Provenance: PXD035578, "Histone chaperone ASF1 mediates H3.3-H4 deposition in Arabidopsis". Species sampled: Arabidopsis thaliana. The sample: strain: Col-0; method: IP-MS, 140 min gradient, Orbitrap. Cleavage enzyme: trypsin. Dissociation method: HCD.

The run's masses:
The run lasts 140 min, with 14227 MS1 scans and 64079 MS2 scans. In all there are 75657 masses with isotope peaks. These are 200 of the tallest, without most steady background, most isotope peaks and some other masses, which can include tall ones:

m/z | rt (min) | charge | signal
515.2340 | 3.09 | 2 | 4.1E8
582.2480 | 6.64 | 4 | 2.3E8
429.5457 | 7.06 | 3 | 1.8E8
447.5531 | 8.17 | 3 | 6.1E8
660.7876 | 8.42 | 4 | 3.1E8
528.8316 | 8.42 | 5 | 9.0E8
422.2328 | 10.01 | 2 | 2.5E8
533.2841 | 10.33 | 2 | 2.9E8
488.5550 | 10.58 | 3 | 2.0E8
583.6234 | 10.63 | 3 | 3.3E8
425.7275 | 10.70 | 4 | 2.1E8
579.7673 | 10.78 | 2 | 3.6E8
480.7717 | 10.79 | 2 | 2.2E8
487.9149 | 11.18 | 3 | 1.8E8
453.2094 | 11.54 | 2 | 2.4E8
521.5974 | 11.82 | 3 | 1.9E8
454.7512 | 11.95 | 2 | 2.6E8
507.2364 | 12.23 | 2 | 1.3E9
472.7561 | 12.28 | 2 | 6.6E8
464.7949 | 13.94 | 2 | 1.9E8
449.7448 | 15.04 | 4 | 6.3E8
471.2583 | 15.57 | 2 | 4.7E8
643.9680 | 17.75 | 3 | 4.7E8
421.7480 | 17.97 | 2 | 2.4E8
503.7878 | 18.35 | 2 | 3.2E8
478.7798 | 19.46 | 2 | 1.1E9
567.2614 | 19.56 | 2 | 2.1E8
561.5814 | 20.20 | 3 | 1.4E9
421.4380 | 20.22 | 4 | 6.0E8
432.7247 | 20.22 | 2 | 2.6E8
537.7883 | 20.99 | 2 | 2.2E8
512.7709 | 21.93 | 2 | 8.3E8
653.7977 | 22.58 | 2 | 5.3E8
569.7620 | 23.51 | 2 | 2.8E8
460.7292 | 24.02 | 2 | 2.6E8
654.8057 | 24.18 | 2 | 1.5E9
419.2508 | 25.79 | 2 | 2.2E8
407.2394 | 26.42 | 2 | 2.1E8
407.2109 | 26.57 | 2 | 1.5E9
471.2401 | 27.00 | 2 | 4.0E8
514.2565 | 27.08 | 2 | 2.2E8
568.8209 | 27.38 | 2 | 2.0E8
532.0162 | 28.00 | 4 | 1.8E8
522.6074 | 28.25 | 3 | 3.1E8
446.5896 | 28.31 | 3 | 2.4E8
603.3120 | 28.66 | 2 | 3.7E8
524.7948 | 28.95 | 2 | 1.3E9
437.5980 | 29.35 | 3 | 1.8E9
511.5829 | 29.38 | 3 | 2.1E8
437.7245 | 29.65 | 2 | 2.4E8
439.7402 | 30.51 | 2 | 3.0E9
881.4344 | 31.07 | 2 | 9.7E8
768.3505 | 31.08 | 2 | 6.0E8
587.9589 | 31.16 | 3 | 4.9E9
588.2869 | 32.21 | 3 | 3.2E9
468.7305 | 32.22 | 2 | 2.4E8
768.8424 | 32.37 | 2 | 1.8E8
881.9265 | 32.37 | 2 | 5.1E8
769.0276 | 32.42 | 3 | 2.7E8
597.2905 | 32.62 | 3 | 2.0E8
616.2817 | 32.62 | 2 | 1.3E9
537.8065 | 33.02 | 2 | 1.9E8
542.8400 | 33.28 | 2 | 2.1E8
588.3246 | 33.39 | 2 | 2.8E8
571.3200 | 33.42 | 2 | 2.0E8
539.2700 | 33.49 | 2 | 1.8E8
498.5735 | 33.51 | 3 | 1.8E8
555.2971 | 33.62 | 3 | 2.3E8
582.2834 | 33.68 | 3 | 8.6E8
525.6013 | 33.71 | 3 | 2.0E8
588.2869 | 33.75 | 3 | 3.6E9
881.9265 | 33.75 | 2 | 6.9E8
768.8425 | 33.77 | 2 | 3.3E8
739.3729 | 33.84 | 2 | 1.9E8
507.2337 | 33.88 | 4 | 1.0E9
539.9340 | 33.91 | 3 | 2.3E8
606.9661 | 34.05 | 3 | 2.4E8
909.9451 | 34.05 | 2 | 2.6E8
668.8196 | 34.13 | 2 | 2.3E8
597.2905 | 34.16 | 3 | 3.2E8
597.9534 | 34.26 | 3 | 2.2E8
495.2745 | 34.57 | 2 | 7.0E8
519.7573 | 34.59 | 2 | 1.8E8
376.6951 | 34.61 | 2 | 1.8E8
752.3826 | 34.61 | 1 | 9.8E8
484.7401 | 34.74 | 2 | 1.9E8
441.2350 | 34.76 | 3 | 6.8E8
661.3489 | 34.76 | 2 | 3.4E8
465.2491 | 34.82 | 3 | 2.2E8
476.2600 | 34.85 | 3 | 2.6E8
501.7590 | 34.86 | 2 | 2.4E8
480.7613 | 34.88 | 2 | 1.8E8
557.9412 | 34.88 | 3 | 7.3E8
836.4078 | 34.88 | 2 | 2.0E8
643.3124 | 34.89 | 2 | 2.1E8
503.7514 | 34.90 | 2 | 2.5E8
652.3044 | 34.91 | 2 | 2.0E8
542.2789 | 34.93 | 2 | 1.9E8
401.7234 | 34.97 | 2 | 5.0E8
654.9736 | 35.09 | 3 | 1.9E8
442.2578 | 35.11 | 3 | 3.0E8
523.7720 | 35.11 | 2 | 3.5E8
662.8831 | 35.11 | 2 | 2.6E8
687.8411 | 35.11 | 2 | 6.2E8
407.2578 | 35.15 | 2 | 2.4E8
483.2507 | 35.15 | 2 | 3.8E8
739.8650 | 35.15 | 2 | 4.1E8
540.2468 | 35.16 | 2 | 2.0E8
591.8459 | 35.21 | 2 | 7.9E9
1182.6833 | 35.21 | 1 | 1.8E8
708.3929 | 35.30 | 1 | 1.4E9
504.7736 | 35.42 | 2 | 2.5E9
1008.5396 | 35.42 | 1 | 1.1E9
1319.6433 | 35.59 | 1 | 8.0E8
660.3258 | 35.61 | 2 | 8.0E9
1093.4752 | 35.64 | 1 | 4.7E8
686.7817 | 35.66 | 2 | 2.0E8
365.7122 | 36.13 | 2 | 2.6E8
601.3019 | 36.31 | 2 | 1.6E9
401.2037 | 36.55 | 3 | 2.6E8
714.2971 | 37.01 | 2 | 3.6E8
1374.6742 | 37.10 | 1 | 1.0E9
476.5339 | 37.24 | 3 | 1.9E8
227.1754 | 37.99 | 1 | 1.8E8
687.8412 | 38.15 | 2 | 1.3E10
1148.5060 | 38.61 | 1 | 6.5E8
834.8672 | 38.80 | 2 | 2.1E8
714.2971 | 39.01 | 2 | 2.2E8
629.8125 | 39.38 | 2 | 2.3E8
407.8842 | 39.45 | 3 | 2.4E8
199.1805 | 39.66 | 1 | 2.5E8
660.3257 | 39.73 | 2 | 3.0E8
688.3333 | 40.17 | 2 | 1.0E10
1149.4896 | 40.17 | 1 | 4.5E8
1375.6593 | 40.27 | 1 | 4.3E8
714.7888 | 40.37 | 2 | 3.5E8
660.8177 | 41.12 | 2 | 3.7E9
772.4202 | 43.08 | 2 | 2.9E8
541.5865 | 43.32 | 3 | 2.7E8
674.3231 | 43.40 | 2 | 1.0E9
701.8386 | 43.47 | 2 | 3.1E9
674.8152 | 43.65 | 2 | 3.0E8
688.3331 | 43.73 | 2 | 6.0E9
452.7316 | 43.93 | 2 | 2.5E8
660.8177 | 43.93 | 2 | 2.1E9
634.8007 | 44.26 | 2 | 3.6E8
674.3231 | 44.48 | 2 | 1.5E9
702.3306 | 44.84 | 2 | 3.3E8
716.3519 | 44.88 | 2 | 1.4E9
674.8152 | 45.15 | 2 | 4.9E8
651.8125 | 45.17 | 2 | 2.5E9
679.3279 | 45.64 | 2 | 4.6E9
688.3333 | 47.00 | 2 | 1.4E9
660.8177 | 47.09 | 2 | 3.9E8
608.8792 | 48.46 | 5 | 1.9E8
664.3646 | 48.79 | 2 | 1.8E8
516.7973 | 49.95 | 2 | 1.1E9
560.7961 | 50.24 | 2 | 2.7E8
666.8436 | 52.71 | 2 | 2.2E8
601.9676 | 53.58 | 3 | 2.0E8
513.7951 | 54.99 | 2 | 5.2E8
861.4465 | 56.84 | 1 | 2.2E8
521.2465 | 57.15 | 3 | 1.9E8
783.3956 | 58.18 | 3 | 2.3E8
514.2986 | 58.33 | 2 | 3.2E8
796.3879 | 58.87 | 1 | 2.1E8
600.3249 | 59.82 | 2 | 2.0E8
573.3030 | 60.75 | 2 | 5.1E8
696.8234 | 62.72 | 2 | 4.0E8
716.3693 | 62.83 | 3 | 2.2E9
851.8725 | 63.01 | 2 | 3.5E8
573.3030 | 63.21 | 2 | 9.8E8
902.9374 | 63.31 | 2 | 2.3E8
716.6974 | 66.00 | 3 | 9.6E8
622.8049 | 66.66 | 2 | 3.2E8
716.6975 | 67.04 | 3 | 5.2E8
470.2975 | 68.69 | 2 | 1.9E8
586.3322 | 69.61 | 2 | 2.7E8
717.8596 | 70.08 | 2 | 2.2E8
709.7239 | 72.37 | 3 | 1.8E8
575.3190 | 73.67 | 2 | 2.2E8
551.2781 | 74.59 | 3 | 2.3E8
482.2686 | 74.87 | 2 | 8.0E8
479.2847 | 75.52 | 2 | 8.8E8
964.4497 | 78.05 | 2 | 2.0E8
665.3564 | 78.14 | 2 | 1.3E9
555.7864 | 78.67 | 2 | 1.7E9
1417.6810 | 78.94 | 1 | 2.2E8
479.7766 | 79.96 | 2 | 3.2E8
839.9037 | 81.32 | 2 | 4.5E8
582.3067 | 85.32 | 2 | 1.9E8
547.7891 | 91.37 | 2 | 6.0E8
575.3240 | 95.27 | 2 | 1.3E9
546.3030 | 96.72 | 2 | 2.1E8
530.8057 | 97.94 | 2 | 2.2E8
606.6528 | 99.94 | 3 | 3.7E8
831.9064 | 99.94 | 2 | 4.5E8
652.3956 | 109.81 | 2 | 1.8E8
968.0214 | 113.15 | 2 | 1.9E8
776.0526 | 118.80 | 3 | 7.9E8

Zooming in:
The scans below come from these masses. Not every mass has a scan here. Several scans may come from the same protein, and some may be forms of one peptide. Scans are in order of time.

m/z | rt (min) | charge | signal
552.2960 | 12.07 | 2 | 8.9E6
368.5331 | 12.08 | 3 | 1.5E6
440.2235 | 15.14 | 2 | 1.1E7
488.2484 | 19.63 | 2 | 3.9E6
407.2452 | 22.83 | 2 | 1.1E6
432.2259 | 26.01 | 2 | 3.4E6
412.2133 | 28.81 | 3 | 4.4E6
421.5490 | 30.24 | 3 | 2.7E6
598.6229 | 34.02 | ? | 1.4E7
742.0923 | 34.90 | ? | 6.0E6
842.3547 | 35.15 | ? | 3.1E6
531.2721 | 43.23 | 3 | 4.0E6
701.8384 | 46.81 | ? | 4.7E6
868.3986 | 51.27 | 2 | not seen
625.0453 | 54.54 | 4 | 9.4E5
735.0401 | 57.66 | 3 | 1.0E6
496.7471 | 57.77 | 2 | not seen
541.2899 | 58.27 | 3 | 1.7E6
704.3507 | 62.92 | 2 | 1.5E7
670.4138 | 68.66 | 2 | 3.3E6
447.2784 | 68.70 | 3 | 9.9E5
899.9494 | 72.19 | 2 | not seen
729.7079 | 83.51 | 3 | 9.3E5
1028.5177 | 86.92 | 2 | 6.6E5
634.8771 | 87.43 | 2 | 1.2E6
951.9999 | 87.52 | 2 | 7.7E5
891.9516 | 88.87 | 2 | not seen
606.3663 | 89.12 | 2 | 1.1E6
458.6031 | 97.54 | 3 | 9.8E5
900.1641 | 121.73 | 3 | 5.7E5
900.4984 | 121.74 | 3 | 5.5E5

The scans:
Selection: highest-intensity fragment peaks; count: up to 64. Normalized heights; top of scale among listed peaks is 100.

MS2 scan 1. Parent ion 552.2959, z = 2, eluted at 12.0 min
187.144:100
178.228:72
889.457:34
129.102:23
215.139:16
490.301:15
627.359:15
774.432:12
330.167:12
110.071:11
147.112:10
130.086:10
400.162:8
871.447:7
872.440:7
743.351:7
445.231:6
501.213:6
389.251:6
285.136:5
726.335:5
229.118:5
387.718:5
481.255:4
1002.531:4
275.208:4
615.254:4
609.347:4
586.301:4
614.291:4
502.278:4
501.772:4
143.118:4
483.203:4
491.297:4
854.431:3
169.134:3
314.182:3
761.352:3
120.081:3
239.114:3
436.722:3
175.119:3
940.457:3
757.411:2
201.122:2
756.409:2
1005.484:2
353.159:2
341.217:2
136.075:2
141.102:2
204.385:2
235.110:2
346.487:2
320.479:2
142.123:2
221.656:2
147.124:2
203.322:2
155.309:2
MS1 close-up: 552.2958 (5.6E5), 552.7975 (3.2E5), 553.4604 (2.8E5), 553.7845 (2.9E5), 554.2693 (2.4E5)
Peptide: TLDFHTNKK, 0.99
Peak assignments: a2 187.14, y7 889.46, y1-H2O 129.10, b2 215.14, y4 490.30, y5 627.36, y6 774.43, b3 330.17, imm(H) 110.07, y1 147.11, y1-NH3 130.09, int DFH 400.16, y7-H2O 871.45, y7-NH3 872.44, y7++ 445.23, int DFHT 501.21, y3 389.25, int FH 285.14, int LD 229.12, y6++ 387.72, int HTNK 481.26, y8 1002.53, y2 275.21, y5-H2O 609.35, a5 586.30, b5 614.29, y8++ M+1 502.28, y8++ 501.77, y5++ 314.18, imm(F) 120.08, int HT 239.11, y7-NH3++ 436.72, b8-NH3 940.46, y6-NH3 757.41, int LD-CO 201.12, y6-H2O 756.41, int HTN 353.16

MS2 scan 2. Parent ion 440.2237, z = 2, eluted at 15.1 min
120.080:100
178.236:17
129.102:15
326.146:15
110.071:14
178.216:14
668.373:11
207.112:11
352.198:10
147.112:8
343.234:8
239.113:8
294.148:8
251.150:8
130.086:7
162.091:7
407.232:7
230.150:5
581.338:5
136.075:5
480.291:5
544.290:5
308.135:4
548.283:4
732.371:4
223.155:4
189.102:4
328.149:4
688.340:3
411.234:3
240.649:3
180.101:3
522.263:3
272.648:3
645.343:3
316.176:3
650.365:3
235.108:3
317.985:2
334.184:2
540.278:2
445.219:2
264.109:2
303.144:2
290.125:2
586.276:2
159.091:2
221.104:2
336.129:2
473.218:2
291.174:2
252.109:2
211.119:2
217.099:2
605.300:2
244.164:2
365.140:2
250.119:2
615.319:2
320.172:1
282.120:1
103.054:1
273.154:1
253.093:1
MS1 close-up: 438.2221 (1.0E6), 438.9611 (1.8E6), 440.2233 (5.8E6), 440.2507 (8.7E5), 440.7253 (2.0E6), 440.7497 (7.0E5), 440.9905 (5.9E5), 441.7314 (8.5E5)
Peptide: FSTHLM[Oxidation]K, 0.99
Peak assignments: imm(F) 120.08, y1-H2O 129.10, int STH 326.15, imm(H) 110.07, y6-CH4SO 668.37, a2 207.11, int THL 352.20, y1 147.11, y3-CH4SO 343.23, int TH 239.11, y2 294.15, int HL 251.15, y1-NH3 130.09, y3 407.23, y2-CH4SO 230.15, y5-CH4SO 581.34, y4-CH4SO 480.29, y4 544.29, int STH-H2O 308.14, y6 732.37, int HL-CO 223.16, y4-CH4SO++ 240.65, y4++ 272.65, y5 645.34, b2 235.11, a4 445.22, int TH-H2O 221.10, b4 473.22, int TH-CO 211.12, b2-H2O 217.10

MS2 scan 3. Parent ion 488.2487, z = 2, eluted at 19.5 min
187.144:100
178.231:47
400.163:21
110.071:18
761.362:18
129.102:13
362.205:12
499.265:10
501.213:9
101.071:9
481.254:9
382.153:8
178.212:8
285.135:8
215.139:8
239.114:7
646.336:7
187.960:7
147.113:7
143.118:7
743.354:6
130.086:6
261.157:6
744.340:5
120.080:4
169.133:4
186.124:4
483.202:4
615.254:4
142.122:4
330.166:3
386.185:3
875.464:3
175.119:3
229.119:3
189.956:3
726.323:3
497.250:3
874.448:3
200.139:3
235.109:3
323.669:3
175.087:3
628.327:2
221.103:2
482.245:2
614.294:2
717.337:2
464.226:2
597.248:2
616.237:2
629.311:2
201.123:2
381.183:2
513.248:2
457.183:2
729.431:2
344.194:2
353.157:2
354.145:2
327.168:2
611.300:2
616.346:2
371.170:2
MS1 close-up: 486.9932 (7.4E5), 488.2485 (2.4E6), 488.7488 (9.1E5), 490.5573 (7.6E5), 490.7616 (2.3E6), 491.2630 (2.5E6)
Relative to scan 1, this peptide measures about 128.09 Da lighter. The peaks in common include scan 1's b2, b3, b5 and y1. Shifted by that mass, divided by the ion's charge: that scan's y3 to 261.16 (y2 here), y4 to 362.21 (y3 here), y5 to 499.27 (y4 here), y6 to 646.34 (y5 here), y6++ to 323.67 (y5++ here).
Peptide: TLDFHTNK, 0.99
Peak assignments: a2 187.14, int DFH 400.16, imm(H) 110.07, y6 761.36, y1-H2O 129.10, y3 362.21, y4 499.27, int DFHT 501.21, y4-H2O 481.25, int FH 285.14, b2 215.14, int HT 239.11, y5 646.34, y1 147.11, y6-H2O 743.35, y1-NH3 130.09, y2 261.16, y6-NH3 744.34, imm(F) 120.08, b3 330.17, int FHT 386.19, int LD 229.12, y7 874.45, y5++ 323.67, y5-H2O 628.33, int HT-H2O 221.10, y4-NH3 482.25, b5 614.29, y5-NH3 629.31, int LD-CO 201.12, y6++ 381.18, int LDFH 513.25, y3-H2O 344.19, int HTN 353.16

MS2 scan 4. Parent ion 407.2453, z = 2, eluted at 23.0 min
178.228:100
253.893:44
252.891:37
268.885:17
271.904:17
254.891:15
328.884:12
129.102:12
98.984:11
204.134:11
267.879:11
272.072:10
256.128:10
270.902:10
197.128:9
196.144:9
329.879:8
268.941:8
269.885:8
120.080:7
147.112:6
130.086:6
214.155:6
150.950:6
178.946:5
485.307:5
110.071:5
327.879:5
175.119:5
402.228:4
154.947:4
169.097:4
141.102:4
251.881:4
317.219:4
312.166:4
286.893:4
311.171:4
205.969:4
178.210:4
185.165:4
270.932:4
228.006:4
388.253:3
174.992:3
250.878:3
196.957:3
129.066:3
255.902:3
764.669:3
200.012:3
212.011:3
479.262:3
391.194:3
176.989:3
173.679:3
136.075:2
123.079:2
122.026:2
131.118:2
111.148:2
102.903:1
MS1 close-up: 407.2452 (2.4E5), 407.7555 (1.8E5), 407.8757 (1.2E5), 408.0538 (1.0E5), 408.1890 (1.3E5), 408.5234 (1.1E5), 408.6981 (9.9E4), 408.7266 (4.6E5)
Peptide: QISPAIGK, 0.90
Peak assignments: y1-H2O 129.10, y2 204.13, y1 147.11, y1-NH3 130.09, a2 214.16, y5 485.31, y3 317.22, b3-H2O 311.17, y4 388.25, b5-H2O 479.26

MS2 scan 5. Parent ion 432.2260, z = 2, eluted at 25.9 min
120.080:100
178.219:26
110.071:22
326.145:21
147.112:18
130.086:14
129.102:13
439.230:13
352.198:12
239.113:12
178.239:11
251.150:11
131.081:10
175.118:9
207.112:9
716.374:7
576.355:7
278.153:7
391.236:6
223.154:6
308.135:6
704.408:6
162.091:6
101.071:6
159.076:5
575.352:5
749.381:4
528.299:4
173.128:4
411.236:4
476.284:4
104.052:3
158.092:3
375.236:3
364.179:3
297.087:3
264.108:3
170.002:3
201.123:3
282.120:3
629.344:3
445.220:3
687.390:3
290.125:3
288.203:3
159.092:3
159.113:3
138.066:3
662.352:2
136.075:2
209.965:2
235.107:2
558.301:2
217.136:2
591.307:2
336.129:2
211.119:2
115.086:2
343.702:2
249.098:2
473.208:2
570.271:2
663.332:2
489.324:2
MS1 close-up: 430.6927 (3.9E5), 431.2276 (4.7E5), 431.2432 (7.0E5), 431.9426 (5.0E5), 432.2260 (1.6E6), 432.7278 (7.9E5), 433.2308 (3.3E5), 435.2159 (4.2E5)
Compared with scan 2, this peptide measures about 16.00 Da lighter. Recurring here: scan 2's b2, b4 and y1. Moved by the same mass: that scan's y2 to 278.15, y3 to 391.24, y4 to 528.30, y5 to 629.34, y6 to 716.37.
Peptide: FSTHLMK, 0.99
Peak assignments: imm(F) 120.08, imm(H) 110.07, int STH 326.15, y1 147.11, y1-NH3 130.09, y1-H2O 129.10, int STHL 439.23, int THL 352.20, int TH 239.11, int HL 251.15, a2 207.11, y6 716.37, y2 278.15, y3 391.24, int HL-CO 223.15, int STH-H2O 308.14, y4 528.30, imm(M) 104.05, y5 629.34, a4 445.22, b2 235.11, int TH-CO 211.12, b4 473.21

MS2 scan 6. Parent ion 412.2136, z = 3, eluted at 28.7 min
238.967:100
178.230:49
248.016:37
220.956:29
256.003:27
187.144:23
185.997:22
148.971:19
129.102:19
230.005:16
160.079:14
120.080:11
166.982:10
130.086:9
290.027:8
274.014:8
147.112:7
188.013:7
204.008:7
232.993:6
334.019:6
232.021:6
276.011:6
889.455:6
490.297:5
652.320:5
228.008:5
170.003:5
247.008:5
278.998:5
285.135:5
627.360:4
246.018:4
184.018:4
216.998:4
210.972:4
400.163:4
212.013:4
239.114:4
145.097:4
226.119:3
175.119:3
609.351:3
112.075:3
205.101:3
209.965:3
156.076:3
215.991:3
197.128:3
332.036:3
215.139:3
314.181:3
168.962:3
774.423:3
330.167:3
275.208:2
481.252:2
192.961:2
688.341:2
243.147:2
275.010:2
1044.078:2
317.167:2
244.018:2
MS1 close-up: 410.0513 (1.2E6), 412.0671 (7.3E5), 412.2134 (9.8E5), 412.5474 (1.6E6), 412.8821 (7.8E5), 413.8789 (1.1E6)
Against scan 1, the neutral mass is about 131.04 Da heavier. Recurring here: scan 1's y1, y2, y4, y5, y5++, y6 and y7.
Peptide: MTLDFHTNKK, 0.90
Peak assignments: y1-H2O 129.10, imm(F) 120.08, y1-NH3 130.09, y1 147.11, y7 889.46, y4 490.30, y5 627.36, y5-H2O 609.35, a2 205.10, y5++ 314.18, y6 774.42, y2 275.21

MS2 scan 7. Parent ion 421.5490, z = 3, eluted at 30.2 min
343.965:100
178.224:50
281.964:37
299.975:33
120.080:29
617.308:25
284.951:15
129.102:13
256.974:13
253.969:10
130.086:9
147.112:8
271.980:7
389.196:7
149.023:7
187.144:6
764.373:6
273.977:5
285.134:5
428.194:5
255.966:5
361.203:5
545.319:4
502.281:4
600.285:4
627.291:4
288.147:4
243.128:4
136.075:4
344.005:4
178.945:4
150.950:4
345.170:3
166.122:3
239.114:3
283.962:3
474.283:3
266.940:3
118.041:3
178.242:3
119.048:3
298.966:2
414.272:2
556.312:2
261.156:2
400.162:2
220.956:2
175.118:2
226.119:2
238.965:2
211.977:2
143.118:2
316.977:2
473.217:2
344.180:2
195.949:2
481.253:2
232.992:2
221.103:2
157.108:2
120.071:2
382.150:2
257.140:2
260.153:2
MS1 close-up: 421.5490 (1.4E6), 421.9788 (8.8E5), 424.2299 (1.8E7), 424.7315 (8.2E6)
Compared with scan 3, this peptide measures about 287.14 Da heavier. Recurring here: scan 3's y1 and y2. Shifted by that mass: scan 3's b2 to 502.28 (b4 here), b3 to 617.31 (b5 here).
Peptide: RMTLDFHTNK, 0.99
Peak assignments: imm(F) 120.08, b5 617.31, y1-H2O 129.10, y1-NH3 130.09, y1 147.11, b3 389.20, b6 764.37, a3 361.20, b4 502.28, b5-NH3 600.29, b2 288.15, b4-NH3++ 243.13, a4 474.28, y2 261.16, int DFH 400.16, y4-H2O 481.25, a2 260.15

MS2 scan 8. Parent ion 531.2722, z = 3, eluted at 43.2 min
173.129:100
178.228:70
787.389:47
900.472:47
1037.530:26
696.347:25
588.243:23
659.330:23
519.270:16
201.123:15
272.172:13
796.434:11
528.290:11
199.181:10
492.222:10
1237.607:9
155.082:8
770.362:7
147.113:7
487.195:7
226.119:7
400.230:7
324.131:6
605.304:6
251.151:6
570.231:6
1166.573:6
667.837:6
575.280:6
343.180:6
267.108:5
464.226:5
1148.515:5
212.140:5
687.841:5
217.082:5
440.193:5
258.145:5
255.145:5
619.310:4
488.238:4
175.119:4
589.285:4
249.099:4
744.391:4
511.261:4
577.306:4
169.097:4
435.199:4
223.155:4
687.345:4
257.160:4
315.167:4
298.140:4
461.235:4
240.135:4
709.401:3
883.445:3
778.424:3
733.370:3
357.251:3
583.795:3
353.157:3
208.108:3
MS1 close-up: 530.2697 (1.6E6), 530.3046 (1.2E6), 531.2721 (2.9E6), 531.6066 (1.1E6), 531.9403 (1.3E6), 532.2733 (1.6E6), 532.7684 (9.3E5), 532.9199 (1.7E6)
Peptide: SLGPAEHLQMQQPR, 0.99
Peak assignments: a2 173.13, y6 787.39, y7 900.47, y8 1037.53, y12++ 696.35, y5 659.33, y8++ 519.27, b2 201.12, y2 272.17, y4 528.29, y10 1237.61, int GP 155.08, y6-NH3 770.36, int QP 226.12, y3 400.23, int HL 251.15, y9 1166.57, y11++ 667.84, y9-NH3++ 575.28, int EH 267.11, y12-H2O++ M+1 687.84, b3 258.15, y2-NH3 255.15, y10++ 619.31, y1 175.12, int EH-H2O 249.10, y4-NH3 511.26, int PA 169.10, int PAEH 435.20, int HL-CO 223.16, y12-H2O++ 687.35, int PAE 298.14, b3-H2O 240.14, y7-NH3 883.45, y9++ 583.80

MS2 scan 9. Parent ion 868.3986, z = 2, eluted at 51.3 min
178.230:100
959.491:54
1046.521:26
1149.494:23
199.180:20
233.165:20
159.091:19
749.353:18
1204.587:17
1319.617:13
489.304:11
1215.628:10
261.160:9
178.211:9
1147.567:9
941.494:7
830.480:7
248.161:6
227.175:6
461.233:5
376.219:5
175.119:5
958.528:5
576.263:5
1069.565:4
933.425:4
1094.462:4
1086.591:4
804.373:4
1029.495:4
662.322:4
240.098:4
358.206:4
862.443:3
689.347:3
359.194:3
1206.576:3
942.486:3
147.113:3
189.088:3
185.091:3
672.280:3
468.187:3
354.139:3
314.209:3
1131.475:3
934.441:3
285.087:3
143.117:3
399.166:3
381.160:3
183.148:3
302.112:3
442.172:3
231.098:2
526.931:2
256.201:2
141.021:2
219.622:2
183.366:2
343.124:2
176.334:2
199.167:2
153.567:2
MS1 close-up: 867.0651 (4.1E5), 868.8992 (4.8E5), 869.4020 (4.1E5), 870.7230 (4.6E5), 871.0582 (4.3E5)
Peptide: ETWDGTSPISSSNAGAR, 0.99
Peak assignments: y10 959.49, y11 1046.52, imm(W) 159.09, y8 749.35, y13 1204.59, y14 1319.62, y12 1147.57, y1 175.12, y11-NH3 1029.50, y7 662.32, y9 862.44, b3-H2O 399.17, b2 231.10

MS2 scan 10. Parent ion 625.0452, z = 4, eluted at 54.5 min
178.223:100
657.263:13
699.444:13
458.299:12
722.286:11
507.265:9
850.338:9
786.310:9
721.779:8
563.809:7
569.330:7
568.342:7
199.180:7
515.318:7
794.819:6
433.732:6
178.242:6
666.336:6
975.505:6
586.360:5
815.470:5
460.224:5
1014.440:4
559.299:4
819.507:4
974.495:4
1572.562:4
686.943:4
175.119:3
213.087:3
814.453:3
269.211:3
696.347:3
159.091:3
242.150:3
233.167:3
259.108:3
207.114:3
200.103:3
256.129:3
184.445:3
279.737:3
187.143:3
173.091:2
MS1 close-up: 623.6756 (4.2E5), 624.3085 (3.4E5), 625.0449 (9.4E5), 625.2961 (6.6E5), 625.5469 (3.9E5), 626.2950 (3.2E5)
Peptide: SGSWAHDRDEGDEEQVLQPTIK, 0.90
Peak assignments: b12++ 657.26, y6 699.44, y4 458.30, b13++ M+1 722.29, b15++ 850.34, b14++ 786.31, b13++ 721.78, y5-NH3 569.33, y5-H2O 568.34, y5 586.36, imm(W) 159.09

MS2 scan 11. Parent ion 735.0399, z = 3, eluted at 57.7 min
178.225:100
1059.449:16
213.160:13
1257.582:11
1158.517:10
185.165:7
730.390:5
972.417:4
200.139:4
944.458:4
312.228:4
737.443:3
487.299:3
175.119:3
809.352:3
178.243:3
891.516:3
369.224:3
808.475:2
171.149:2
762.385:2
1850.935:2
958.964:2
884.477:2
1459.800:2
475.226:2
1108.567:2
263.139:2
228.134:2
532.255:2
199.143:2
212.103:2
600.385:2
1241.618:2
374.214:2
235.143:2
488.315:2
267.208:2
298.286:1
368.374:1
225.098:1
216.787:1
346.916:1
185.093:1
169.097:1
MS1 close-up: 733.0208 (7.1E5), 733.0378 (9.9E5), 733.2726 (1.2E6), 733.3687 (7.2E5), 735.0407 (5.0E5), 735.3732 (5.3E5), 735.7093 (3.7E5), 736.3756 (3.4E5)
Peptide: NIDLSHPANASQM[Oxidation]AHILQAR, 0.90
Peak assignments: y14-CH4SO++ 730.39, a2 200.14, b9-H2O 944.46, y6 737.44, y4 487.30, y1 175.12, y8-CH4SO 891.52, y6++ 369.22, y7 808.48, y14++ 762.39, b2 228.13, y5 600.39, y3 374.21

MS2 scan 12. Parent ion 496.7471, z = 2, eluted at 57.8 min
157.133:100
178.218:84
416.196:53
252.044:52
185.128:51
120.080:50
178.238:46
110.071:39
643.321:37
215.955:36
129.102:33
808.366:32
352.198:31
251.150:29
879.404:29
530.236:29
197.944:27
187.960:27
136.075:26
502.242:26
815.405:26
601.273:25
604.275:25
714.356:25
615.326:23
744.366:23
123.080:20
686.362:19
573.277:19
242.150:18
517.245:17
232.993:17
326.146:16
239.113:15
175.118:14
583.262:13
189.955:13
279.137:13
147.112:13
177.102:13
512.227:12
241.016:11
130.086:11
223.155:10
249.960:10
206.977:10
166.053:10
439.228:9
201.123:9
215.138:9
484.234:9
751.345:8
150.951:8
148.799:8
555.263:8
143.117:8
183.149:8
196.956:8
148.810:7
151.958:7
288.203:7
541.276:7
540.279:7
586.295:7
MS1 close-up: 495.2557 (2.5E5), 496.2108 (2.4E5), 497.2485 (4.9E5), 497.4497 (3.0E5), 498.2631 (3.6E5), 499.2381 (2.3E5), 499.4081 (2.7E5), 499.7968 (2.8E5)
Peptide: IAGFSTHLM[Oxidation], 0.99
Peak assignments: a2 157.13, y3 416.20, b2 185.13, imm(F) 120.08, imm(H) 110.07, y7 808.37, y3-CH4SO 352.20, y8 879.40, y8-CH4SO 815.41, y5 604.28, b7 714.36, y7-CH4SO 744.37, a7 686.36, b3 242.15, y4 517.25, int STH 326.15, y2 279.14, y1 166.05, int STHL 439.23, y2-CH4SO 215.14, y6 751.35, y5-CH4SO 540.28

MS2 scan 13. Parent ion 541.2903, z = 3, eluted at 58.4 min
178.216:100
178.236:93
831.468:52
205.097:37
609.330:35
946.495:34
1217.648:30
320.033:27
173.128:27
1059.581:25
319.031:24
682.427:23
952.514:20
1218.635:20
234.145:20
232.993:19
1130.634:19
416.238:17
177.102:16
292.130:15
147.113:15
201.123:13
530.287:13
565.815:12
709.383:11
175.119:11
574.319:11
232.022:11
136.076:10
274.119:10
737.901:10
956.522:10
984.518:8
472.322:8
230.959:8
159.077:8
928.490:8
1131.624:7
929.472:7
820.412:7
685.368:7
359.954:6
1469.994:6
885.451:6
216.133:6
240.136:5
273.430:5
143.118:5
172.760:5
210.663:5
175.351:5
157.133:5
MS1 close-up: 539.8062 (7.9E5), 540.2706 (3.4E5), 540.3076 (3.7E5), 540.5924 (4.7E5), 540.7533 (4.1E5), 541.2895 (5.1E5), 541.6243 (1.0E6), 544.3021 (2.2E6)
Peptide: FGSLSALDTRPGSVSK, 0.99
Peak assignments: y8 831.47, b2 205.10, y12++ 609.33, y9 946.50, y12 1217.65, int SL-CO 173.13, y10 1059.58, y2 234.15, y8++ 416.24, a2 177.10, b3 292.13, y1 147.11, int SL 201.12, y11++ 565.82, y14++ 709.38, y6 574.32, b3-H2O 274.12, y15++ 737.90, int SA 159.08, y9-H2O 928.49, y9-NH3 929.47, y2-H2O 216.13

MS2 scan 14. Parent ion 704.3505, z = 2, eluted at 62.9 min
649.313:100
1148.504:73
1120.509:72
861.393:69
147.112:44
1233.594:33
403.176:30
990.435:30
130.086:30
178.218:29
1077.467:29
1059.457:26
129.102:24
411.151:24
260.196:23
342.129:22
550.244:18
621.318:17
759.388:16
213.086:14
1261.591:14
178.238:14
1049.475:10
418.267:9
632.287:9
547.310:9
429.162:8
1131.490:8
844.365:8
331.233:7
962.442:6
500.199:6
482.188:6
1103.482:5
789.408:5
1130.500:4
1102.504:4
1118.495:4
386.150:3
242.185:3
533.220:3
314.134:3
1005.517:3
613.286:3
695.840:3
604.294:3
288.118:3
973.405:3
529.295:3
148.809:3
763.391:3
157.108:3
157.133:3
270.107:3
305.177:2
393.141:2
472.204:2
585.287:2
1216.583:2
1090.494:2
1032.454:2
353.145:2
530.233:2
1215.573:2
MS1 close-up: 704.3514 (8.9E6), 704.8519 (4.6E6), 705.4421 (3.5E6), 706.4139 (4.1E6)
Peptide: RMDFVPDESAIK, 0.99
Peak assignments: b5 649.31, b10 1148.50, a10 1120.51, b7 861.39, y1 147.11, a11 1233.59, b3 403.18, b8 990.44, y1-NH3 130.09, b9 1077.47, b9-H2O 1059.46, y1-H2O 129.10, y2 260.20, int PDE 342.13, b4 550.24, a5 621.32, y7 759.39, int PD 213.09, b11 1261.59, a9 1049.48, y4 418.27, b5-NH3 632.29, y5 547.31, int PDES 429.16, b7-NH3 844.37, y3 331.23, a8 962.44, int PDESA 500.20, b10-H2O 1130.50, b3-NH3 386.15, y2-H2O 242.19, b4-NH3 533.22, y9 1005.52, int PDESAI 613.29, prec-NH3++ 695.84, int ESA 288.12, b8-NH3 973.41, y5-H2O 529.30, int ESA-H2O 270.11, b9-H2O++ 530.23

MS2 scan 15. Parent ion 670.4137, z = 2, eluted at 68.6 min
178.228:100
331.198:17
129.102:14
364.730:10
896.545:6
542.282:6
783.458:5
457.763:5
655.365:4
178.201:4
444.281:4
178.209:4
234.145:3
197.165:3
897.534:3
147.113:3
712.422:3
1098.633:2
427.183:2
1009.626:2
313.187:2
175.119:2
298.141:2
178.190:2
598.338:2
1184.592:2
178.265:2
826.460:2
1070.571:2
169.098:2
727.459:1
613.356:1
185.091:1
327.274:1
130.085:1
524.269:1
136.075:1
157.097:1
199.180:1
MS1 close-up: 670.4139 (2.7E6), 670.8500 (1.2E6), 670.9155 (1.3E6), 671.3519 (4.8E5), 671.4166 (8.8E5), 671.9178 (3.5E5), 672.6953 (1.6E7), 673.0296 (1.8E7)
Peptide: KILEEVAIIPSK, 0.99
Peak assignments: y3 331.20, y1-H2O 129.10, b8 896.55, b7 783.46, y4 444.28, y2 234.15, y1 147.11, b6 712.42, y10 1098.63, b9 1009.63, y3-H2O 313.19, b5 613.36, a3 327.27, y1-NH3 130.09

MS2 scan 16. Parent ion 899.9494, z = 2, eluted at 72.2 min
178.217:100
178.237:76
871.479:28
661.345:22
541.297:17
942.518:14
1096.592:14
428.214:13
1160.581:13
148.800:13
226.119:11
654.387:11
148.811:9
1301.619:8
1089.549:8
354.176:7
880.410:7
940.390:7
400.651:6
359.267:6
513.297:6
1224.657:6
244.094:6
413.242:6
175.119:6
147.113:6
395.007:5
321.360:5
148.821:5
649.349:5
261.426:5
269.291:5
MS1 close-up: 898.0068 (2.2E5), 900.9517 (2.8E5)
Peptide: AVDPQQAM[Oxidation]APIPAFGGGR, 0.90
Peak assignments: y9 871.48, y7 661.35, y10 942.52, y12-CH4SO 1096.59, y12 1160.58, y11 1089.55, int PQQ 354.18, y13-CH4SO 1224.66, y1 175.12

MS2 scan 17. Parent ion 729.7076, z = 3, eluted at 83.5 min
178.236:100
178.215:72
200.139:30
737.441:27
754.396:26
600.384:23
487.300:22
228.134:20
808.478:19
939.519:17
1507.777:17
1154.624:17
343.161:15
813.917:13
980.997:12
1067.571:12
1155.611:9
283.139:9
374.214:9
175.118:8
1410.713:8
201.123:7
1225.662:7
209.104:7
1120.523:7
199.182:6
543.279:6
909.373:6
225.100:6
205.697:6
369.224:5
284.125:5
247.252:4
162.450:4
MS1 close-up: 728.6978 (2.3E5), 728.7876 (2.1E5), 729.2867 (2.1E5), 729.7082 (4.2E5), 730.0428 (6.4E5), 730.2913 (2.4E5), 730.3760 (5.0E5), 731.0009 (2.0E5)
Against scan 11, the neutral mass is about 16.00 Da lighter. The peaks in common include that scan's b2, y1, y3, y4, y5, y6, y6++ and y7. Shifted by that mass, divided by the ion's charge: that scan's y14++ to 754.40.
Peptide: NIDLSHPANASQMAHILQAR, 0.99
Peak assignments: a2 200.14, y6 737.44, y14++ 754.40, y5 600.38, y4 487.30, b2 228.13, y7 808.48, y8 939.52, y14 1507.78, y10 1154.62, b3 343.16, y15-H2O++ 813.92, y9 1067.57, int PAN 283.14, y3 374.21, y1 175.12, y13 1410.71, int LS 201.12, y11 1225.66, int AH 209.10, b11 1120.52, b5 543.28, int SH 225.10, y6++ 369.22

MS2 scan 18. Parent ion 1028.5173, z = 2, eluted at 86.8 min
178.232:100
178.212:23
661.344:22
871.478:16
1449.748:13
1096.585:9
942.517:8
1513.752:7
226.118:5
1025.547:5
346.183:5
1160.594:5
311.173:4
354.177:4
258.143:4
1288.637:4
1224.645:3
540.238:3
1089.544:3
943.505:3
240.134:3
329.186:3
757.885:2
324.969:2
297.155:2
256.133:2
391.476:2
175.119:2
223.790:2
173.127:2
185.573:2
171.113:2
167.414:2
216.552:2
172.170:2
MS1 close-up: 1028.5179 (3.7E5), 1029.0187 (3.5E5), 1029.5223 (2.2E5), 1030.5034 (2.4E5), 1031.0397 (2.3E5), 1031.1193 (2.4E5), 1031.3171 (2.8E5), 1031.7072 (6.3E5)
Compared with scan 16, this peptide measures about 257.14 Da heavier. Shared peaks include that scan's y1, y7, y9, y10, y11 and y12.
Peptide: GISAVDPQQAM[Oxidation]APIPAFGGGR, 0.99
Peak assignments: y7 661.34, y9 871.48, y12-CH4SO 1096.59, y10 942.52, y15 1513.75, y11-CH4SO 1025.55, y4 346.18, y12 1160.59, b4-H2O 311.17, int PQQ 354.18, b3 258.14, y13 1288.64, y13-CH4SO 1224.65, y11 1089.54, b3-H2O 240.13, b4 329.19, y1 175.12, b2 171.11

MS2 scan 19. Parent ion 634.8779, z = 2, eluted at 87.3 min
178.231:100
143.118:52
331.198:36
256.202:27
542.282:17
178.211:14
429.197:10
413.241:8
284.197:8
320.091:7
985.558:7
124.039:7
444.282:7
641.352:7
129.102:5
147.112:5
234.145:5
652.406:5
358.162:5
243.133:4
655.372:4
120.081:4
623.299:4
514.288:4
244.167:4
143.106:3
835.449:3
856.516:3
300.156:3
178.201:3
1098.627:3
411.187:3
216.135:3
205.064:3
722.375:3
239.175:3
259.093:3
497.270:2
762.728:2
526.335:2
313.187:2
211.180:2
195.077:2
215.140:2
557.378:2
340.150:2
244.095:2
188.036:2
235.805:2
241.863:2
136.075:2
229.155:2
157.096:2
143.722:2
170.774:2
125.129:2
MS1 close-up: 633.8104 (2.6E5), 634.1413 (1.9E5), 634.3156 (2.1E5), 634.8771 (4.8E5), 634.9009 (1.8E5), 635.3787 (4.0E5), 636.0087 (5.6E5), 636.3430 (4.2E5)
Relative to scan 15, this peptide measures about 71.07 Da lighter. The peaks in common include that scan's y1, y2, y3 and y4. Moved by the same mass: scan 15's b5 to 542.28 (b4 here), b6 to 641.35 (b5 here).
Peptide: [Carbamidomethyl]-ILEEVAIIPSK, 0.75
Peak assignments: a1 143.12, y3 331.20, a2 256.20, b4 542.28, int EEVA 429.20, b3 413.24, b2 284.20, y9 985.56, y4 444.28, b5 641.35, y1-H2O 129.10, y1 147.11, y2 234.15, int EEV 358.16, int LE 243.13, a4 514.29, y8 856.52, int EVA 300.16, y2-H2O 216.14, int EE 259.09, y3-H2O 313.19, int LE-CO 215.14, int EEV-H2O 340.15

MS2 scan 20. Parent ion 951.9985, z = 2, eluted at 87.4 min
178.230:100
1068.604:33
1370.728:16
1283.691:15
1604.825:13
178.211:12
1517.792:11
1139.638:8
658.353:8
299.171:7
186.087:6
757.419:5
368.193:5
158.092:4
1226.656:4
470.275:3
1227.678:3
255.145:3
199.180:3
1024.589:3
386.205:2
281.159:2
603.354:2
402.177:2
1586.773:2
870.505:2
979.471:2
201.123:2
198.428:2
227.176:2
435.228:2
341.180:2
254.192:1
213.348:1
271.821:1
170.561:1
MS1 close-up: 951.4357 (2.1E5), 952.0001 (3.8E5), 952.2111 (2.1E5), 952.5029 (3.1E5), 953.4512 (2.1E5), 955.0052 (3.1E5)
Peptide: NALSFSGSAPTLVSTPTPR, 0.99
Peak assignments: y10 1068.60, y14 1370.73, y13 1283.69, y16 1604.83, y15 1517.79, y11 1139.64, y6 658.35, b3 299.17, b2 186.09, y7 757.42, b4-H2O 368.19, a2 158.09, y4 470.28, y2-NH3 255.15, b4 386.21, b3-H2O 281.16, y8 870.51, int LS 201.12

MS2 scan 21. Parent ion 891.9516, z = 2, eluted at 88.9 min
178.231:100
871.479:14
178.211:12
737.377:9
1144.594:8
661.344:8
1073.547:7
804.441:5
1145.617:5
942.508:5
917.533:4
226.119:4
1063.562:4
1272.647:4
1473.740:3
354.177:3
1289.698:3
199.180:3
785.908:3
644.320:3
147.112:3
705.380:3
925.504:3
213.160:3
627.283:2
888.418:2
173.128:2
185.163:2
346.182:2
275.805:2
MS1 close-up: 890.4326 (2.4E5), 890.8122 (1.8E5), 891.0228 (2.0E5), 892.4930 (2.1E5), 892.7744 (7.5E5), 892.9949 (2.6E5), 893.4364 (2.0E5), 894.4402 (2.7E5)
Relative to scan 16, the neutral mass is about 16.00 Da lighter. Recurring here: scan 16's y7, y9 and y10. Shifted by that mass: that scan's y11 to 1073.55, y12 to 1144.59.
Peptide: AVDPQQAMAPIPAFGGGR, 0.90
Peak assignments: y9 871.48, y12 1144.59, y7 661.34, y11 1073.55, y10 942.51, y13 1272.65, int PQQ 354.18, y7-NH3 644.32, y10-NH3 925.50, y4 346.18

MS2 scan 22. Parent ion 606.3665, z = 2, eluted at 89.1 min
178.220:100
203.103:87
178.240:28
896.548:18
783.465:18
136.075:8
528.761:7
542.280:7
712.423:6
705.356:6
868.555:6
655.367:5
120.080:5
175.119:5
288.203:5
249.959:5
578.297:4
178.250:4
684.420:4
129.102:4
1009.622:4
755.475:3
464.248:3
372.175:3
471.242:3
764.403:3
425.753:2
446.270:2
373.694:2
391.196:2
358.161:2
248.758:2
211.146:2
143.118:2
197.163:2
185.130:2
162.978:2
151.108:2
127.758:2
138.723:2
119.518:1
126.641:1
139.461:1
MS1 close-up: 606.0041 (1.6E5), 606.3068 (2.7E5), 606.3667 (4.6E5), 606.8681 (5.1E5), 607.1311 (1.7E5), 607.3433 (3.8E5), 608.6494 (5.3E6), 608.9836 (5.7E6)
Against scan 15, this peptide measures about 128.09 Da lighter. The peaks in common include that scan's b6, b7, b8 and b9. Moved by the same mass: scan 15's y3 to 203.10 (y2 here).
Peptide: KILEEVAIIPS, 0.60
Peak assignments: y2 203.10, b8 896.55, b7 783.47, b6 712.42, a8 868.56, b9 1009.62, int LEE 372.18, int LEEV 471.24, int EEV 358.16

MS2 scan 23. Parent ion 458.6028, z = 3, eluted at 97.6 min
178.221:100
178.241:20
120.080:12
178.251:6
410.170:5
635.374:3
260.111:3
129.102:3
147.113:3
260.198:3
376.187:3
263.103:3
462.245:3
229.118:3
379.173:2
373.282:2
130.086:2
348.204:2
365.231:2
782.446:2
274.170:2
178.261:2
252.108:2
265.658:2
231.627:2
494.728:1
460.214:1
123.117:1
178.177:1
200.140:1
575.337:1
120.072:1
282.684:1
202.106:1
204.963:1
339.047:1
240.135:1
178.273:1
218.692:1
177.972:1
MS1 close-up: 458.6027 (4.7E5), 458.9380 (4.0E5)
Peptide: KVHNLFFDLLK, 0.99
Peak assignments: imm(F) 120.08, y5 635.37, y1-H2O 129.10, y1 147.11, y2 260.20, b4-NH3 462.25, y3 373.28, y1-NH3 130.09, b3-NH3 348.20, b3 365.23, y6 782.45, b4-NH3++ 231.63, b5-NH3 575.34, b4++ 240.14

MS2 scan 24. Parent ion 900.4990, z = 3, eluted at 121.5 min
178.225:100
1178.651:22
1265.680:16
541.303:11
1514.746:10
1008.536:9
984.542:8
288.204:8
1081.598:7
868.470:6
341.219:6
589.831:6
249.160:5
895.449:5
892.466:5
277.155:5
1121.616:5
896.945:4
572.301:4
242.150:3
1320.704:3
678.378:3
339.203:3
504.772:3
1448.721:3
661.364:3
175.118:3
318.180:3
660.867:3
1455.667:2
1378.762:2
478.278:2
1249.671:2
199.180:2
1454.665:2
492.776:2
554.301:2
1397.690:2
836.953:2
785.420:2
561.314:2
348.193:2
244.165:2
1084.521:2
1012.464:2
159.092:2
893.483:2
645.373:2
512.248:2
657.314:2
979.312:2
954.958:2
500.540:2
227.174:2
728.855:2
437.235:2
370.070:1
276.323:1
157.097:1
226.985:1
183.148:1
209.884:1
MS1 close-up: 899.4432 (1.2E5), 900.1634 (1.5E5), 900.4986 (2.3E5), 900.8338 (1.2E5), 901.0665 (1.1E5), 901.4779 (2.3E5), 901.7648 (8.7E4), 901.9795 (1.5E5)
Peptide: KGEGSLPPELLQAISPPPLELQTQR with an M+1 precursor, 0.99
Peak assignments: y10 1178.65, y11 1265.68, y9++ 541.30, b10 1008.54, y8 984.54, y9 1081.60, y10++ 589.83, b9 895.45, b11 1121.62, b6 572.30, b13 1320.70, int PPELLQ 678.38, b10++ 504.77, b13++ M+1 661.36, y1 175.12, b13++ 660.87, y12 1378.76, b12 1249.67, y8++ 492.78, b11++ 561.31, y5 645.37, int LPPE 437.24

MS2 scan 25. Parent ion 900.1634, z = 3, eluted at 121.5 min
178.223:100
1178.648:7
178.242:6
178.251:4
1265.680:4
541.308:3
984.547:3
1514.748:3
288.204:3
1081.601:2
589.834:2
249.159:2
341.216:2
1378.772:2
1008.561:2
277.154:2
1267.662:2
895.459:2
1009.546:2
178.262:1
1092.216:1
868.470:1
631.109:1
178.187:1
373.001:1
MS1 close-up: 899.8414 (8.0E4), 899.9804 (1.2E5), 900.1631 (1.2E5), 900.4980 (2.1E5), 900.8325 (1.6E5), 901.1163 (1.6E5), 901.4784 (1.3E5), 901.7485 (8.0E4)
Peptide: KGEGSLPPELLQAISPPPLELQTQR, 0.90
Peak assignments: y10 1178.65, y11 1265.68, y9++ 541.31, y8 984.55, y9 1081.60, y10++ 589.83, y12 1378.77, b9 895.46

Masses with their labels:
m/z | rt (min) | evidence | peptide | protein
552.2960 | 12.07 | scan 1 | TLDFHTNKK | RPS17A (or a close relative)
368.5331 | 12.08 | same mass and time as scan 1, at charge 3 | TLDFHTNKK | RPS17A (or a close relative)
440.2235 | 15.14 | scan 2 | FSTHLM[Oxidation]K | RPS17A (or a close relative)
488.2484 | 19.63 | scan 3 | TLDFHTNK | RPS17A (or a close relative)
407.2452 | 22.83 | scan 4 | QISPAIGK | BRM
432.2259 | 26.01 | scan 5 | FSTHLMK | RPS17A (or a close relative)
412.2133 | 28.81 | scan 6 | MTLDFHTNKK | RPS17A (or a close relative)
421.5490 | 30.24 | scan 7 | RMTLDFHTNK | RPS17A (or a close relative)
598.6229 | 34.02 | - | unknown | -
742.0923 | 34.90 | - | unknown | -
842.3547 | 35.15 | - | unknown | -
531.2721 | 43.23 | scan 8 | SLGPAEHLQMQQPR | BRM
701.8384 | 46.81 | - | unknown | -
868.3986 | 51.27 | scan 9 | ETWDGTSPISSSNAGAR | BRM
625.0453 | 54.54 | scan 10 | SGSWAHDRDEGDEEQVLQPTIK | BRM
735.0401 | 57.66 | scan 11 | NIDLSHPANASQM[Oxidation]AHILQAR | BRM
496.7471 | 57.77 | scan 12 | IAGFSTHLM[Oxidation] | RPS17A (or a close relative)
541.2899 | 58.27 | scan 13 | FGSLSALDTRPGSVSK | BRM
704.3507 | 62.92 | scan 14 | RMDFVPDESAIK | RPS17A (or a close relative)
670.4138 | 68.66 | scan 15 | KILEEVAIIPSK | RPS17A (or a close relative)
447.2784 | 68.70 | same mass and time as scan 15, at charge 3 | KILEEVAIIPSK | RPS17A (or a close relative)
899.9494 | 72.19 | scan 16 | AVDPQQAM[Oxidation]APIPAFGGGR | RPS17A
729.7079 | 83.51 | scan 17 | NIDLSHPANASQMAHILQAR | BRM
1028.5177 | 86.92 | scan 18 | GISAVDPQQAM[Oxidation]APIPAFGGGR | RPS17A
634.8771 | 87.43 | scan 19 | [Carbamidomethyl]-ILEEVAIIPSK (uncertain) | RPS17A (or a close relative), if the peptide is right
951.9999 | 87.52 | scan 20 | NALSFSGSAPTLVSTPTPR | BRM
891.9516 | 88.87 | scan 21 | AVDPQQAMAPIPAFGGGR | RPS17A
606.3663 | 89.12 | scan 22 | KILEEVAIIPS (uncertain) | RPS17A (or a close relative), if the peptide is right
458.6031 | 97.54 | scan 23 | KVHNLFFDLLK | BRM
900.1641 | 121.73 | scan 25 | KGEGSLPPELLQAISPPPLELQTQR | BRM
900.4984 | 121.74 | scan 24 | KGEGSLPPELLQAISPPPLELQTQR with an M+1 precursor | BRM

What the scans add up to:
- Scans 1, 2, 3, 5, 6, 7, 12, 14, 15, 16, 18 and 21: 10 peptides of Small ribosomal subunit protein eS17z (RPS17A, P49205). These scans cover residues 23-44, 50-59, 81-92 and 116-136 of its 141 residues. 8 of the peptides could also come from a close relative. Scans 19 and 22 may belong here too.
- Scans 4, 8, 9, 10, 11, 13, 17, 20, 23, 24 and 25: 9 peptides of ATP-dependent helicase BRM (BRM, Q6EVK6). These scans cover residues 269-288, 413-426, 484-516, 1722-1737, 1761-1782, 1879-1895, 1993-2003 and 2016-2034 of its 2193 residues.